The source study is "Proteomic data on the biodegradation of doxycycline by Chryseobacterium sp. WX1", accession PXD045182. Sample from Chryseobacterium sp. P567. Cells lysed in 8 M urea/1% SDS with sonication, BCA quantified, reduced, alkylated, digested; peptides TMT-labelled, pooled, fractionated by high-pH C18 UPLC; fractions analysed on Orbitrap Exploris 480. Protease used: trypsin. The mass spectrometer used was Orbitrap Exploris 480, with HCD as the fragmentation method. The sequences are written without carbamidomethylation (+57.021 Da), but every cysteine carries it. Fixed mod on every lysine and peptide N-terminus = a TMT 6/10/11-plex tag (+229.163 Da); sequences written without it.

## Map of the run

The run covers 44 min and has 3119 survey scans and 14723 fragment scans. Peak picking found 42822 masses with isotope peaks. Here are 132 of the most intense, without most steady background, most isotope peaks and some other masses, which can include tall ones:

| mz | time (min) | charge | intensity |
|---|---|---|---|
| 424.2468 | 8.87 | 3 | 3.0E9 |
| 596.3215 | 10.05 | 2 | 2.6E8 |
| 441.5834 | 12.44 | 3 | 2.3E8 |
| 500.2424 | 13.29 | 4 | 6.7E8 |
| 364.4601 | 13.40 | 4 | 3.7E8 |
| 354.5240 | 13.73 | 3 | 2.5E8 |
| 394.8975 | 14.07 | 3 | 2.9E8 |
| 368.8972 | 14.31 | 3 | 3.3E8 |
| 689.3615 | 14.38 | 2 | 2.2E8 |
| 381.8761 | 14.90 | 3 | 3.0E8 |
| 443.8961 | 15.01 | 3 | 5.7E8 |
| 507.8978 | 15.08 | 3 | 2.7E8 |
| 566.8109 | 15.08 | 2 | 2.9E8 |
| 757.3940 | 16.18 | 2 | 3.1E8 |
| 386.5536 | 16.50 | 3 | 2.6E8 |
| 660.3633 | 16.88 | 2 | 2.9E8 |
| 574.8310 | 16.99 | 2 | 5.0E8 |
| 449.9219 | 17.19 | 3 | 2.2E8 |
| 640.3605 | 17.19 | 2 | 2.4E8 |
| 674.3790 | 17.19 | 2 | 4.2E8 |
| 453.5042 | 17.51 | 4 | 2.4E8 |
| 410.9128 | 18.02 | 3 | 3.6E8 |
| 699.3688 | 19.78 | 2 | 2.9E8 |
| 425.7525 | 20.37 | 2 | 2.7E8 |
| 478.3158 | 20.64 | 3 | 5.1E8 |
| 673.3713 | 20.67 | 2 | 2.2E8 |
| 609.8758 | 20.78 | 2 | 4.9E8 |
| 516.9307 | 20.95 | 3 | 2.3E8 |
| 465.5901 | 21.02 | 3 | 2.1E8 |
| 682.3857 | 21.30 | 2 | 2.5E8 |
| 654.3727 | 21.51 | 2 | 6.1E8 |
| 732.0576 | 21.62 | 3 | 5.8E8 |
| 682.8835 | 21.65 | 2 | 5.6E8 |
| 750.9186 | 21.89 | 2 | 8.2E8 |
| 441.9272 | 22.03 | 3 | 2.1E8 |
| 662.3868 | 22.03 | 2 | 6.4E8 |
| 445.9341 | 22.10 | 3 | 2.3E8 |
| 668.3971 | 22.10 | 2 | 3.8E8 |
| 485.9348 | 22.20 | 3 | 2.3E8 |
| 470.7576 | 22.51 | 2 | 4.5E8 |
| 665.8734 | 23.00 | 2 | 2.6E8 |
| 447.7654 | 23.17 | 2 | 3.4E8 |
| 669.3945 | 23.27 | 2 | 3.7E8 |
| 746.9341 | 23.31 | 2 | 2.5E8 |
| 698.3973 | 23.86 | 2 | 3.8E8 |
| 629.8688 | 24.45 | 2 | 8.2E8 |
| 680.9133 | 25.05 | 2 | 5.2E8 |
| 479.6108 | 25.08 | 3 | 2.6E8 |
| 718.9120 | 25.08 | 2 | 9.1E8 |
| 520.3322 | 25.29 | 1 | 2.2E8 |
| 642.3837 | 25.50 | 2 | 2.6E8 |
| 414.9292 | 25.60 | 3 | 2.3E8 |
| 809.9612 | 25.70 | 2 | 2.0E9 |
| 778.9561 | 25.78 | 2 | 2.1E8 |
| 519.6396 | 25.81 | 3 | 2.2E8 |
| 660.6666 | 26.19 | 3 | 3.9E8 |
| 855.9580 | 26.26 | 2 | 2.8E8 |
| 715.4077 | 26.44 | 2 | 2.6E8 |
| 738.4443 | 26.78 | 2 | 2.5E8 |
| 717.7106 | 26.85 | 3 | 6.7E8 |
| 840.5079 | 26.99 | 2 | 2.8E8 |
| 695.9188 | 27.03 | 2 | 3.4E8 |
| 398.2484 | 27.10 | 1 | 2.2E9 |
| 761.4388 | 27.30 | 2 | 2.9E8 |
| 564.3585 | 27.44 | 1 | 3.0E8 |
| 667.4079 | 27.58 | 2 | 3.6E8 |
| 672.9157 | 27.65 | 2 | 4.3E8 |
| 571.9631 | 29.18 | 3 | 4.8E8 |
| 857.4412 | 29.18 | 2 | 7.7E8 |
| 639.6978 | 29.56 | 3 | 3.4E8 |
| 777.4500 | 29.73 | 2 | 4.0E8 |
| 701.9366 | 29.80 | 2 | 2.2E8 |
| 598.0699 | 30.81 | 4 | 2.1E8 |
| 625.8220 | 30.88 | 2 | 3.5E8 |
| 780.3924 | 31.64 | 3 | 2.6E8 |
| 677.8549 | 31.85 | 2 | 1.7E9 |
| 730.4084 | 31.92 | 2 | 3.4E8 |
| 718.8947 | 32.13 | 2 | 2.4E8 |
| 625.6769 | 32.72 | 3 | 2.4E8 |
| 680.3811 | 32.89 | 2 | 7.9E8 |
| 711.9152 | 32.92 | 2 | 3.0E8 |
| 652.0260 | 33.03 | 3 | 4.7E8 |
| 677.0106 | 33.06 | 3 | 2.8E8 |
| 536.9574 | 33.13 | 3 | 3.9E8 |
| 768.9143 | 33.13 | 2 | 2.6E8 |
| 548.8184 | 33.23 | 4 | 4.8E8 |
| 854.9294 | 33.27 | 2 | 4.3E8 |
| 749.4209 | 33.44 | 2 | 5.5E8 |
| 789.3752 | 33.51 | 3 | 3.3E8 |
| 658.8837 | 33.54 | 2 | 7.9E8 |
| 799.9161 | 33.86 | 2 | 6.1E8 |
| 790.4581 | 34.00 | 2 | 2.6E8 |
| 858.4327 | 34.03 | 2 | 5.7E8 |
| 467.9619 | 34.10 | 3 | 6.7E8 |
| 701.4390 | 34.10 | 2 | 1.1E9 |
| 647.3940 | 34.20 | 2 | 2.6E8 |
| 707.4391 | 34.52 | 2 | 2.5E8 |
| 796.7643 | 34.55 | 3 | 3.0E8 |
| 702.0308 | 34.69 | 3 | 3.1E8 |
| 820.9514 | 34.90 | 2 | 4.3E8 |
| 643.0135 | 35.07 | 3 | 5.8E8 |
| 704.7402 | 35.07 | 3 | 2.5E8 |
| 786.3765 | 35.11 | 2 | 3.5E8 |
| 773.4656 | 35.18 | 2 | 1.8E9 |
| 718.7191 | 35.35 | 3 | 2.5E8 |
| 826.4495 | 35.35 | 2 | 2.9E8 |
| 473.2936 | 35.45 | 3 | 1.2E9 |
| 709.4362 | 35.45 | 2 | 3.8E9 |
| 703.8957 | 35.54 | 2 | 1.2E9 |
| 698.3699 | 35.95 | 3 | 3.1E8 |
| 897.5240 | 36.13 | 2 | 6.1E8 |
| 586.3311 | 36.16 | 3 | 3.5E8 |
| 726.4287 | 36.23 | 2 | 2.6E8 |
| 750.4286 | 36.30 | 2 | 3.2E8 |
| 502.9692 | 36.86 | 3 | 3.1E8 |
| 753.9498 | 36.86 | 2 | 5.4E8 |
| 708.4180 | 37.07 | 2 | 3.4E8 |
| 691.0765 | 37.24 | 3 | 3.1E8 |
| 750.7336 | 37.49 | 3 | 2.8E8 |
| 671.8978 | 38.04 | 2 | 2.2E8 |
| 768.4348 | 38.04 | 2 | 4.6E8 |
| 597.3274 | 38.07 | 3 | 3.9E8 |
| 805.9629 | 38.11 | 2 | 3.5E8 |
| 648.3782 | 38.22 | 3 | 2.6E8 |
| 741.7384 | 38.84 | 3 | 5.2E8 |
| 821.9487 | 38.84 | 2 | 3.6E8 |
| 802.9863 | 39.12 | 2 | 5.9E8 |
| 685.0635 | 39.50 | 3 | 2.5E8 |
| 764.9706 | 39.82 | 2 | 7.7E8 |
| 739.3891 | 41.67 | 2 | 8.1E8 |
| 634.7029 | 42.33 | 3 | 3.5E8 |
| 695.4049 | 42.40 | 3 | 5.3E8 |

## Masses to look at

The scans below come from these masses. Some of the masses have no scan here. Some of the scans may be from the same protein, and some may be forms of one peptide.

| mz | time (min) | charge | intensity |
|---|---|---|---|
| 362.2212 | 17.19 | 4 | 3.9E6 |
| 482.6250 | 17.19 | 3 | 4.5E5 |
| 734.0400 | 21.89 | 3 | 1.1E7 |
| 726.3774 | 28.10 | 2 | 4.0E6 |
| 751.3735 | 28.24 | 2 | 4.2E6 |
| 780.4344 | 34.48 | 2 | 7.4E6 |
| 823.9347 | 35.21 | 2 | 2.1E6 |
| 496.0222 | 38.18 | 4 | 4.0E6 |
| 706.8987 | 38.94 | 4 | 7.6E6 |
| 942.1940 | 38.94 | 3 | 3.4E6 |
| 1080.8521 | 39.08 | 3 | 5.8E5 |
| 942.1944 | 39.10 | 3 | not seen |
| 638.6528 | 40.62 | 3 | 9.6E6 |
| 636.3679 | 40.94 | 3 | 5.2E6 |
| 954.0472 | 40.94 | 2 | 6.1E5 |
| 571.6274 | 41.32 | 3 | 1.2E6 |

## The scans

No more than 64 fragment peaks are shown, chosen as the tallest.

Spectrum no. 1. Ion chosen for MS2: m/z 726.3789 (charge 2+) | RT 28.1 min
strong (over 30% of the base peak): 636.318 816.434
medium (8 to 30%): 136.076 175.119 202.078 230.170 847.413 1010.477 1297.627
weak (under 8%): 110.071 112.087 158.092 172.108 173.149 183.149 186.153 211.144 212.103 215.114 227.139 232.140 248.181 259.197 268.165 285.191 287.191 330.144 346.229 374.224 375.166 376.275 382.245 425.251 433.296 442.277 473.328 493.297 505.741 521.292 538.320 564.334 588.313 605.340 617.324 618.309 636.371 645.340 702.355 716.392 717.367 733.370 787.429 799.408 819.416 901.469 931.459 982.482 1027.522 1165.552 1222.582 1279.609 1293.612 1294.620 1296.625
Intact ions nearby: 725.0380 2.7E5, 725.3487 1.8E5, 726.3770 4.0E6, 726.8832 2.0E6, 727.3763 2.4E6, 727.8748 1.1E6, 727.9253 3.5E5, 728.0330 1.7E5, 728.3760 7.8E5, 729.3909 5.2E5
Leading candidate: GSFDPNYPIGR
Reliability: confident, 99%
Next best: nothing close
Source protein: DUF5689 domain-containing protein (EU348_17615, A0A411DR90, Chryseobacterium indologenes)
Peak labels: 112.087 is immonium R-NH3, 136.076 is immonium Y, 158.092 is y(1)-NH3, 175.119 is y(1), 183.149 is PI-CO internal, 211.144 is PI internal, 212.103 is PN internal, 215.114 is y(2)-NH3, 230.170 is tag ion, 232.140 is y(2), 259.197 is a(1), 268.165 is PIG internal, 287.191 is b(1), 346.229 is a(2), 374.224 is b(2), 375.166 is PNY internal, 425.251 is y(4)-NH3, 442.277 is y(4), 493.297 is a(3), 521.292 is b(3), 588.313 is y(5)-NH3, 605.340 is y(5), 618.309 is b(4)-H2O, 636.318 is b(4), 702.355 is y(6)-NH3, 717.367 is precursor-H2O^2+, 733.370 is b(5), 799.408 is y(7)-NH3, 816.434 is y(7), 819.416 is a(6), 847.413 is b(6), 931.459 is y(8), 982.482 is a(7), 1010.477 is b(7), 1165.552 is y(10)

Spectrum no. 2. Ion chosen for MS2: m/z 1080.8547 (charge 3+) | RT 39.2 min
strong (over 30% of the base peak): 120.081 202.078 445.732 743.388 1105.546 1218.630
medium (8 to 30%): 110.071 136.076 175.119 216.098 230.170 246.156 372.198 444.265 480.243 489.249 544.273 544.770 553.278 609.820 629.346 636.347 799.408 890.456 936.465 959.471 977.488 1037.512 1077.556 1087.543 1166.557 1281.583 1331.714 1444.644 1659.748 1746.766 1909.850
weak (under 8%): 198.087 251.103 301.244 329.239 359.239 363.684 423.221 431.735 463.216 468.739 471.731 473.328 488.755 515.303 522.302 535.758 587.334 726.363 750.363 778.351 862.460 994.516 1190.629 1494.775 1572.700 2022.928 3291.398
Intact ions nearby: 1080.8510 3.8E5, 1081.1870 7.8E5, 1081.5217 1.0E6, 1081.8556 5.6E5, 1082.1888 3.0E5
Leading candidate: VDANNFSQIIYSSQYDETHYNYLAR
Reliability: confident, 99%
Next best: nothing close
Source protein: Vgr family protein (EU348_04380, A0A411DJ85, Chryseobacterium indologenes)
Peak labels: 110.071 is immonium H, 120.081 is immonium F, 136.076 is immonium Y, 175.119 is y(1), 198.087 is SQ-H2O internal, 216.098 is SQ internal, 230.170 is tag ion, 246.156 is y(2), 251.103 is YS internal, 301.244 is a(1), 329.239 is b(1), 359.239 is y(3), 444.265 is b(2), 468.739 is y(7)^2+, 515.303 is b(3), 522.302 is y(4), 629.346 is b(4), 636.347 is y(5), 726.363 is b(5)-NH3, 743.388 is b(5), 778.351 is y(12)-NH3^2+, 799.408 is y(6), 862.460 is a(6), 890.456 is b(6), 936.465 is y(7), 959.471 is b(7)-H2O, 977.488 is b(7), 1037.512 is y(8), 1077.556 is a(8), 1087.543 is b(8)-H2O, 1105.546 is b(8), 1166.557 is y(9), 1190.629 is a(9), 1218.630 is b(9), 1281.583 is y(10), 1331.714 is b(10), 1444.644 is y(11), 1494.775 is b(11), 1572.700 is y(12), 1659.748 is y(13), 1746.766 is y(14), 1909.850 is y(15), 2022.928 is y(16)

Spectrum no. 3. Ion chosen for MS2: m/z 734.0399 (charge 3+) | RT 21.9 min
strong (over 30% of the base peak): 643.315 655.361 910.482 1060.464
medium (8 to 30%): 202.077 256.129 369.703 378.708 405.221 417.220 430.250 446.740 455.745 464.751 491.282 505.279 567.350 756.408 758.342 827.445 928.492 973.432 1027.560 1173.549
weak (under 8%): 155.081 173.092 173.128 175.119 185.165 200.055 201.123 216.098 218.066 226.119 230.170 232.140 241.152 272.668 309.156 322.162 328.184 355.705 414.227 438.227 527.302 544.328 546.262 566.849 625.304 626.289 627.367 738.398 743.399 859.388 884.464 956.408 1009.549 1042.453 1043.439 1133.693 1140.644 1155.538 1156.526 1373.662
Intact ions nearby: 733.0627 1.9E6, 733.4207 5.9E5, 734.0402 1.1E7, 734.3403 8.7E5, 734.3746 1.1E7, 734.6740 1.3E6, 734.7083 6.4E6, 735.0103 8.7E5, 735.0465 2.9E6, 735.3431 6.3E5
Leading candidate: AEPQTATVISNTDPEGQGR
Reliability: confident, 99%
Next best: nothing close
Source protein: Vgr family protein (EU348_04380, A0A411DJ85, Chryseobacterium indologenes)
Peak labels: 155.081 is TA-H2O internal, 173.092 is TA internal, 173.128 is TV-CO internal, 175.119 is y(1), 201.123 is TV internal, 216.098 is NT internal, 226.119 is PQ internal, 230.170 is tag ion, 232.140 is y(2), 322.162 is y(6)^2+, 417.220 is y(4), 430.250 is b(2), 527.302 is b(3), 546.262 is y(5), 625.304 is y(6)-H2O, 626.289 is y(6)-NH3, 627.367 is a(4), 643.315 is y(6), 655.361 is b(4), 738.398 is b(5)-H2O, 756.408 is b(5), 758.342 is y(7), 827.445 is b(6), 859.388 is y(8), 910.482 is b(7)-H2O, 928.492 is b(7), 956.408 is y(9)-NH3, 973.432 is y(9), 1009.549 is b(8)-H2O, 1027.560 is b(8), 1042.453 is y(10)-H2O, 1043.439 is y(10)-NH3, 1060.464 is y(10), 1140.644 is b(9), 1155.538 is y(11)-H2O, 1156.526 is y(11)-NH3, 1173.549 is y(11), 1373.662 is y(13)

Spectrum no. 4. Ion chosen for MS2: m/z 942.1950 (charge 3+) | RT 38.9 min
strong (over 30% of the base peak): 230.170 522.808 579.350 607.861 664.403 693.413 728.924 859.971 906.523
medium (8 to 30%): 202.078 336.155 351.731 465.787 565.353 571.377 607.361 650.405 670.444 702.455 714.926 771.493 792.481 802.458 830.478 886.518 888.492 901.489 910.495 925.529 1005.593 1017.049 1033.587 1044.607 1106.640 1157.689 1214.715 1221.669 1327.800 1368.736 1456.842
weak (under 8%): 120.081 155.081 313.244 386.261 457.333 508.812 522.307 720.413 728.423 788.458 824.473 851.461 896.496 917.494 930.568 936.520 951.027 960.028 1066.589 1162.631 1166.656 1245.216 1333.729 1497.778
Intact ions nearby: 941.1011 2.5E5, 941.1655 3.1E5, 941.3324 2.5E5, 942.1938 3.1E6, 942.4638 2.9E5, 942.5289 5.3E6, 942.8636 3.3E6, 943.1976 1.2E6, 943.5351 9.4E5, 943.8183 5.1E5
Leading candidate: KDVENLGLEFDTVNVKPGY
Reliability: confident, 99%
Next best: nothing close
Source protein: Large ribosomal subunit protein bL9 (rplI, A0A411DL22, Chryseobacterium indologenes)
Peak labels: 120.081 is immonium F, 155.081 is PG internal, 230.170 is tag ion, 336.155 is y(3), 351.731 is b(2)^2+, 457.333 is VK internal, 465.787 is b(4)^2+, 522.808 is b(5)^2+, 571.377 is NVK internal, 579.350 is b(6)^2+, 607.861 is b(7)^2+, 664.403 is b(8)^2+, 670.444 is VNVK internal, 693.413 is y(4), 702.455 is b(2), 720.413 is b(9)-NH3^2+, 728.924 is b(9)^2+, 792.481 is y(5), 802.458 is b(10)^2+, 851.461 is b(11)-NH3^2+, 859.971 is b(11)^2+, 901.489 is b(12)-H2O^2+, 906.523 is y(6), 910.495 is b(12)^2+, 930.568 is b(4), 936.520 is precursor-NH3^3+, 951.027 is b(13)-H2O^2+, 960.028 is b(13)^2+, 1005.593 is y(7), 1017.049 is b(14)^2+, 1044.607 is b(5), 1066.589 is b(15)^2+, 1106.640 is y(8), 1157.689 is b(6), 1214.715 is b(7), 1221.669 is y(9), 1245.216 is b(16)^2+, 1327.800 is b(8), 1368.736 is y(10), 1456.842 is b(9), 1497.778 is y(11)

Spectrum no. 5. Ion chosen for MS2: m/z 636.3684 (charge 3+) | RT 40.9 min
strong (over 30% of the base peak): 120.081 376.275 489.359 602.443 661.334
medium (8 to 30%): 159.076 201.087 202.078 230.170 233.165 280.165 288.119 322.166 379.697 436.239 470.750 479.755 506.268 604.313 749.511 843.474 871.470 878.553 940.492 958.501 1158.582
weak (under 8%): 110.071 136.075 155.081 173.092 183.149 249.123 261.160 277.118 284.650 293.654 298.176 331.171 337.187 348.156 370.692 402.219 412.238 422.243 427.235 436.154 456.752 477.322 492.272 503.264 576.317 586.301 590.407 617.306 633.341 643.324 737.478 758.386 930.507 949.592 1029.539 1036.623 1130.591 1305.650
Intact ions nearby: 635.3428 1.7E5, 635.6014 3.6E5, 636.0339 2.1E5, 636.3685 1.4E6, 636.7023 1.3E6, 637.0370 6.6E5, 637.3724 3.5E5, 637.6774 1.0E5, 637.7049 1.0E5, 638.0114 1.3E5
Leading candidate: GDTTGPLSAEFILK
Reliability: confident, 99%
Next best: nothing close
Source protein: Cyanophycin synthetase (cphA, A0AAD1DVC7, Chryseobacterium indologenes)
Peak labels: 120.081 is immonium F, 155.081 is GP internal, 159.076 is TG internal, 173.092 is AE-CO internal, 201.087 is AE internal, 230.170 is tag ion, 233.165 is FI-CO internal, 249.123 is EF-CO internal, 261.160 is FI internal, 277.118 is EF internal, 280.165 is PLS-H2O internal, 288.119 is SAE internal, 298.176 is PLS internal, 348.156 is AEF internal, 376.275 is y(1), 402.219 is b(2), 489.359 is y(2), 503.264 is b(3), 576.317 is a(4), 586.301 is b(4)-H2O, 602.443 is y(3), 604.313 is b(4), 633.341 is a(5), 643.324 is b(5)-H2O, 661.334 is b(5), 749.511 is y(4), 758.386 is b(6), 843.474 is a(7), 871.470 is b(7), 878.553 is y(5), 930.507 is a(8), 940.492 is b(8)-H2O, 949.592 is y(6), 958.501 is b(8), 1029.539 is b(9), 1036.623 is y(7), 1130.591 is a(10), 1158.582 is b(10), 1305.650 is b(11)

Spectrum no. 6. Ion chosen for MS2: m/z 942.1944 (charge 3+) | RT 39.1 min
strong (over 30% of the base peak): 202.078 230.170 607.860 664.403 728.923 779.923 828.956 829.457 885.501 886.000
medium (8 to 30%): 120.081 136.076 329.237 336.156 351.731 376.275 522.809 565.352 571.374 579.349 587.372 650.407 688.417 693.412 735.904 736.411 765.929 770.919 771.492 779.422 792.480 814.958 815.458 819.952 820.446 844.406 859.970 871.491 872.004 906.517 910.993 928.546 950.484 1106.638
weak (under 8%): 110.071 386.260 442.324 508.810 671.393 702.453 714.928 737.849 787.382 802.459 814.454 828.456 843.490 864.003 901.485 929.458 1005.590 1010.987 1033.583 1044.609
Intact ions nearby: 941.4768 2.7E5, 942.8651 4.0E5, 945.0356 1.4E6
Same precursor as scan 4 and at about the same time. Recurring here: scan 4's b(10)^2+, b(11)^2+, y(3), y(4), y(5), y(6), y(7) and y(8).
Leading candidate: KDVENLGLEFDTVNVKPGY
Reliability: confident, 99%
Next best: nothing close
Source protein: Large ribosomal subunit protein bL9 (rplI, A0A411DL22, Chryseobacterium indologenes)
Peak labels: 120.081 is immonium F, 136.076 is immonium Y, 230.170 is tag ion, 336.156 is y(3), 351.731 is b(2)^2+, 522.809 is b(5)^2+, 571.374 is NVK internal, 579.349 is b(6)^2+, 607.860 is b(7)^2+, 664.403 is b(8)^2+, 693.412 is y(4), 702.453 is b(2), 728.923 is b(9)^2+, 792.480 is y(5), 802.459 is b(10)^2+, 859.970 is b(11)^2+, 901.485 is b(12)-H2O^2+, 906.517 is y(6), 1005.590 is y(7), 1044.609 is b(5), 1106.638 is y(8)

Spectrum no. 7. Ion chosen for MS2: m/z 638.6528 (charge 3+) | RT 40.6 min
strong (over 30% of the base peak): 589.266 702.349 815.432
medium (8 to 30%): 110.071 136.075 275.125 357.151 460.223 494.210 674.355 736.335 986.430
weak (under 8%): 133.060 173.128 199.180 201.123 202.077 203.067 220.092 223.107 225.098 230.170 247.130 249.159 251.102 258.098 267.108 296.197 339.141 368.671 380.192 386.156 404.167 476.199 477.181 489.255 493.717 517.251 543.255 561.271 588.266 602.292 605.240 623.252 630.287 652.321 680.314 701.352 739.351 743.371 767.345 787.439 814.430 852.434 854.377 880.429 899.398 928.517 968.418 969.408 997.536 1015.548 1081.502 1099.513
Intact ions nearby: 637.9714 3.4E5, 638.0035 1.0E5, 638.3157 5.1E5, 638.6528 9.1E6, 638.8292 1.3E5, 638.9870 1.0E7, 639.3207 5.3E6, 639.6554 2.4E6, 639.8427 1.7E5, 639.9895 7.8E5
Leading candidate: DDEIIISYLEHHSN
Reliability: confident, 99%
Next best: nothing close
Source protein: Cysteine desulfurase (EU348_18160, A0A411DRL3, Chryseobacterium indologenes)
Peak labels: 110.071 is immonium H, 133.060 is y(1), 136.075 is immonium Y, 173.128 is IS-CO internal, 201.123 is IS internal, 203.067 is y(2)-NH3, 220.092 is y(2), 223.107 is SY-CO internal, 225.098 is HS internal, 230.170 is tag ion, 247.130 is HH-CO internal, 251.102 is SY internal, 267.108 is EH internal, 275.125 is HH internal, 339.141 is y(3)-H2O, 357.151 is y(3), 368.671 is y(6)^2+, 380.192 is LEH internal, 386.156 is EHH-H2O internal, 404.167 is EHH internal, 460.223 is b(2), 476.199 is y(4)-H2O, 477.181 is y(4)-NH3, 493.717 is y(8)^2+, 494.210 is y(4), 517.251 is LEHH internal, 543.255 is YLEH internal, 561.271 is a(3), 589.266 is b(3), 605.240 is y(5)-H2O, 623.252 is y(5), 674.355 is a(4), 702.349 is b(4), 736.335 is y(6), 787.439 is a(5), 815.432 is b(5), 899.398 is y(7), 928.517 is b(6), 968.418 is y(8)-H2O, 969.408 is y(8)-NH3, 986.430 is y(8), 997.536 is b(7)-H2O, 1015.548 is b(7), 1081.502 is y(9)-H2O, 1099.513 is y(9)

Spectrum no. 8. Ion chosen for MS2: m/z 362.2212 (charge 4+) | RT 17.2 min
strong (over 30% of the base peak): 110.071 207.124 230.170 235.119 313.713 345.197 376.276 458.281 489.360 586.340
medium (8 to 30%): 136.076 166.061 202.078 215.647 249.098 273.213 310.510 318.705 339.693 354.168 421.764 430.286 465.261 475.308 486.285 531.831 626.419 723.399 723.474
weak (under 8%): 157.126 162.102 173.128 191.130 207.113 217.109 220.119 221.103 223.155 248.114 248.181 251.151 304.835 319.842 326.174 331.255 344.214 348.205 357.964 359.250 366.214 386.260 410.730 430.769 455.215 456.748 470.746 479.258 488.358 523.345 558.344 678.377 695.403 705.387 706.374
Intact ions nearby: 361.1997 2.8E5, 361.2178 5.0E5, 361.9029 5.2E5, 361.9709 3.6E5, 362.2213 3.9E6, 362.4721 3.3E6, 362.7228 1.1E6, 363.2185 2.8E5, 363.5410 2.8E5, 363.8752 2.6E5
Leading candidate: N(+0.98)IQHPHLK
Reliability: confident, 99%
Next best: nothing close
Source protein: Histidine kinase (EU348_13145, A0A411DNX7, Chryseobacterium indologenes)
Peak labels: 110.071 is immonium H, 207.124 is HP-CO internal, 223.155 is HL-CO internal, 230.170 is tag ion, 235.119 is HP internal, 251.151 is HL internal, 313.713 is y(3)^2+, 319.842 is b(6)^3+, 345.197 is b(1), 348.205 is PHL internal, 357.964 is precursor-NH3^4+, 359.250 is y(1)-NH3, 376.276 is y(1), 410.730 is b(5)^2+, 430.286 is a(2), 430.769 is y(5)^2+, 458.281 is b(2), 470.746 is b(6)-NH3^2+, 479.258 is b(6)^2+, 486.285 is y(6)-NH3^2+, 489.360 is y(2), 558.344 is a(3), 586.340 is b(3), 626.419 is y(3), 695.403 is a(4), 705.387 is b(4)-H2O, 706.374 is b(4)-NH3, 723.399 is b(4), 723.474 is y(4)

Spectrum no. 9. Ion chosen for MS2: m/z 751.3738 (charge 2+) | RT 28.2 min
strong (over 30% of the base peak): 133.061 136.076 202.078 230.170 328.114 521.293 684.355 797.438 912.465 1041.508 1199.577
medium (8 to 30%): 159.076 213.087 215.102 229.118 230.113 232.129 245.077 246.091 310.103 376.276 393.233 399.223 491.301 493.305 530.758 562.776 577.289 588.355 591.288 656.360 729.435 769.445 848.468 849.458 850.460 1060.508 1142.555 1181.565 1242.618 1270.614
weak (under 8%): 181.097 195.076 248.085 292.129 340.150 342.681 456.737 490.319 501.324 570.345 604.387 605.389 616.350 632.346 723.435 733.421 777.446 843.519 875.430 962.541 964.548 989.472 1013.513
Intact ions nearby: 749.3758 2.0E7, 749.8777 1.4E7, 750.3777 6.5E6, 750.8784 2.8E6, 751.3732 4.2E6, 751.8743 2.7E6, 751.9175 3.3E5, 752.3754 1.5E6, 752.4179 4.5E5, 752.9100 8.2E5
Leading candidate: YQYIDETGAVN
Reliability: confident, 99%
Next best: nothing close
Source protein: TonB-dependent receptor (EU348_09535, A0A411DM21, Chryseobacterium indologenes)
Peak labels: 133.061 is y(1), 136.076 is immonium Y, 159.076 is TG internal, 215.102 is y(2)-NH3, 229.118 is ID internal, 230.113 is TGA internal, 230.170 is tag ion, 232.129 is y(2), 245.077 is DE internal, 292.129 is QY internal, 393.233 is b(1), 521.293 is b(2), 656.360 is a(3), 684.355 is b(3), 769.445 is a(4), 797.438 is b(4), 912.465 is b(5), 1013.513 is a(6), 1041.508 is b(6), 1142.555 is b(7), 1181.565 is b(8)-H2O, 1199.577 is b(8), 1242.618 is a(9), 1270.614 is b(9)

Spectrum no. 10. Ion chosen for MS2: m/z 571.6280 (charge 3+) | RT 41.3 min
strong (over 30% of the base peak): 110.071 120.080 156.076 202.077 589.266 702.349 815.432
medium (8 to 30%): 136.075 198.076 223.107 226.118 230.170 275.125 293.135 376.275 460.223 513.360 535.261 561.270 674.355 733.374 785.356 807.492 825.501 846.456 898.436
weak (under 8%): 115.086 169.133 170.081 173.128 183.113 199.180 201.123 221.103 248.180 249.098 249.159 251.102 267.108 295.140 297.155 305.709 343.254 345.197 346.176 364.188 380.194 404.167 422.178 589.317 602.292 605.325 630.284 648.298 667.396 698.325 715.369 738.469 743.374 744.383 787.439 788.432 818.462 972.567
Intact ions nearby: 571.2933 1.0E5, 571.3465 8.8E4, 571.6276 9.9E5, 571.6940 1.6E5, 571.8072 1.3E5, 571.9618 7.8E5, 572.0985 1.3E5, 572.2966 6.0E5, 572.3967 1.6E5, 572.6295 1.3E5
Against scan 7, the neutral mass is about 201.07 Da lighter. Recurring here: that scan's b(2), b(3), b(4) and b(5). Moved by the same mass: that scan's y(3) to 156.076 (y(1) here), y(4) to 293.135 (y(2) here), y(5) to 422.178 (y(3) here), y(6) to 535.261 (y(4) here), y(7) to 698.325 (y(5) here).
Leading candidate: DDEIIISYLEHH
Reliability: confident, 99%
Next best: nothing close
Source protein: Cysteine desulfurase (EU348_18160, A0A411DRL3, Chryseobacterium indologenes)
Peak labels: 110.071 is immonium H, 136.075 is immonium Y, 156.076 is y(1), 173.128 is IS-CO internal, 183.113 is IS-H2O internal, 201.123 is IS internal, 223.107 is SY-CO internal, 230.170 is tag ion, 249.098 is EH-H2O internal, 251.102 is SY internal, 267.108 is EH internal, 275.125 is y(2)-H2O, 293.135 is y(2), 345.197 is b(1), 346.176 is ISY-H2O internal, 364.188 is ISY internal, 380.194 is LEH internal, 404.167 is y(3)-H2O, 422.178 is y(3), 460.223 is b(2), 535.261 is y(4), 561.270 is a(3), 589.266 is b(3), 674.355 is a(4), 698.325 is y(5), 702.349 is b(4), 785.356 is y(6), 787.439 is a(5), 815.432 is b(5), 898.436 is y(7)

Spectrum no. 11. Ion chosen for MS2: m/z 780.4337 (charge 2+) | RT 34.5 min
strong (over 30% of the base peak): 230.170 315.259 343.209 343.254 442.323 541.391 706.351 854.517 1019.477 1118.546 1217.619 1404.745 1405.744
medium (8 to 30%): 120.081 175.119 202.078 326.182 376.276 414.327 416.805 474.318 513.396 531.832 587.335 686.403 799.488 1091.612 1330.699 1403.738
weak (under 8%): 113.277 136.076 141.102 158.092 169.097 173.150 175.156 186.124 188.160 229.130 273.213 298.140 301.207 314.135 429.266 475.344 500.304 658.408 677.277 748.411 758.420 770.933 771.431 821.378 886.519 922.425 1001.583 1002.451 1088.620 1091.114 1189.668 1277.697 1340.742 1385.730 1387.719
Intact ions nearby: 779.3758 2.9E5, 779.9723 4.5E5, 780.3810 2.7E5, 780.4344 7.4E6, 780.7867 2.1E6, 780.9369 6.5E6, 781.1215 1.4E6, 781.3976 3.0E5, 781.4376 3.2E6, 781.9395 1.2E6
Leading candidate: IVVPTDFSEPAR
Reliability: confident, 99%
Next best: nothing close
Source protein: Universal stress protein (EU348_21840, A0A411DTN8, Chryseobacterium indologenes)
Peak labels: 120.081 is immonium F, 141.102 is PA-CO internal, 158.092 is y(1)-NH3, 169.097 is PA internal, 175.119 is y(1), 229.130 is y(2)-NH3, 230.170 is tag ion, 298.140 is EPA internal, 314.135 is PTD internal, 315.259 is a(1), 326.182 is y(3)-NH3, 343.209 is y(3), 343.254 is b(1), 414.327 is a(2), 442.323 is b(2), 513.396 is a(3), 541.391 is b(3), 677.277 is PTDFSE internal, 706.351 is y(6), 771.431 is precursor-H2O^2+, 821.378 is y(7), 854.517 is b(6), 922.425 is y(8), 1001.583 is b(7), 1002.451 is y(9)-NH3, 1019.477 is y(9), 1088.620 is b(8), 1118.546 is y(10), 1217.619 is y(11)

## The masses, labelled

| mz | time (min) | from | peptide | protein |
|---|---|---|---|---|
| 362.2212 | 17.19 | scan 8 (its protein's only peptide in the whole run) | N(+0.98)IQHPHLK | Histidine kinase (A0A411DNX7) (rests on one peptide) |
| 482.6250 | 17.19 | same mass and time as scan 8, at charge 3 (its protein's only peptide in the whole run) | N(+0.98)IQHPHLK | Histidine kinase (A0A411DNX7) (rests on one peptide) |
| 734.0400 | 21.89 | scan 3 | AEPQTATVISNTDPEGQGR | Vgr family protein (A0A411DJ85) |
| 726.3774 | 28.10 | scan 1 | GSFDPNYPIGR | DUF5689 domain-containing protein (A0A411DR90) |
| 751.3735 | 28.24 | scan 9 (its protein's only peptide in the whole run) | YQYIDETGAVN | TonB-dependent receptor (A0A411DM21) (rests on one peptide) |
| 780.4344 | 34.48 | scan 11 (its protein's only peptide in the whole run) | IVVPTDFSEPAR | Universal stress protein (A0A411DTN8) (rests on one peptide) |
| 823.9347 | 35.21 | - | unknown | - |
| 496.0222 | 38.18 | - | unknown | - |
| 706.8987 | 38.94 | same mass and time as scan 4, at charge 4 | KDVENLGLEFDTVNVKPGY | rplI |
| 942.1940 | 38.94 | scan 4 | KDVENLGLEFDTVNVKPGY | rplI |
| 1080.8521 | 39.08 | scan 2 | VDANNFSQIIYSSQYDETHYNYLAR | Vgr family protein (A0A411DJ85) |
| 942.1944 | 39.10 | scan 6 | KDVENLGLEFDTVNVKPGY | rplI |
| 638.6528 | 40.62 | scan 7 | DDEIIISYLEHHSN | Cysteine desulfurase (A0A411DRL3) |
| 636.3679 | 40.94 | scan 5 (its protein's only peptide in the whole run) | GDTTGPLSAEFILK | cphA (rests on one peptide) |
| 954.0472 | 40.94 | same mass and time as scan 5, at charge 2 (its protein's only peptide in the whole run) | GDTTGPLSAEFILK | cphA (rests on one peptide) |
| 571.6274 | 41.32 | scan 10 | DDEIIISYLEHH | Cysteine desulfurase (A0A411DRL3) |

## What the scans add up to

- Scans 2 and 3: 2 peptides of Vgr family protein (EU348_04380, A0A411DJ85, Chryseobacterium indologenes). These scans cover residues 176-200 and 396-414 of its 643 residues.
- Scans 7 and 10: 2 peptides of Cysteine desulfurase (EU348_18160, A0A411DRL3, Chryseobacterium indologenes). These scans cover residues 111-124 of its 406 residues.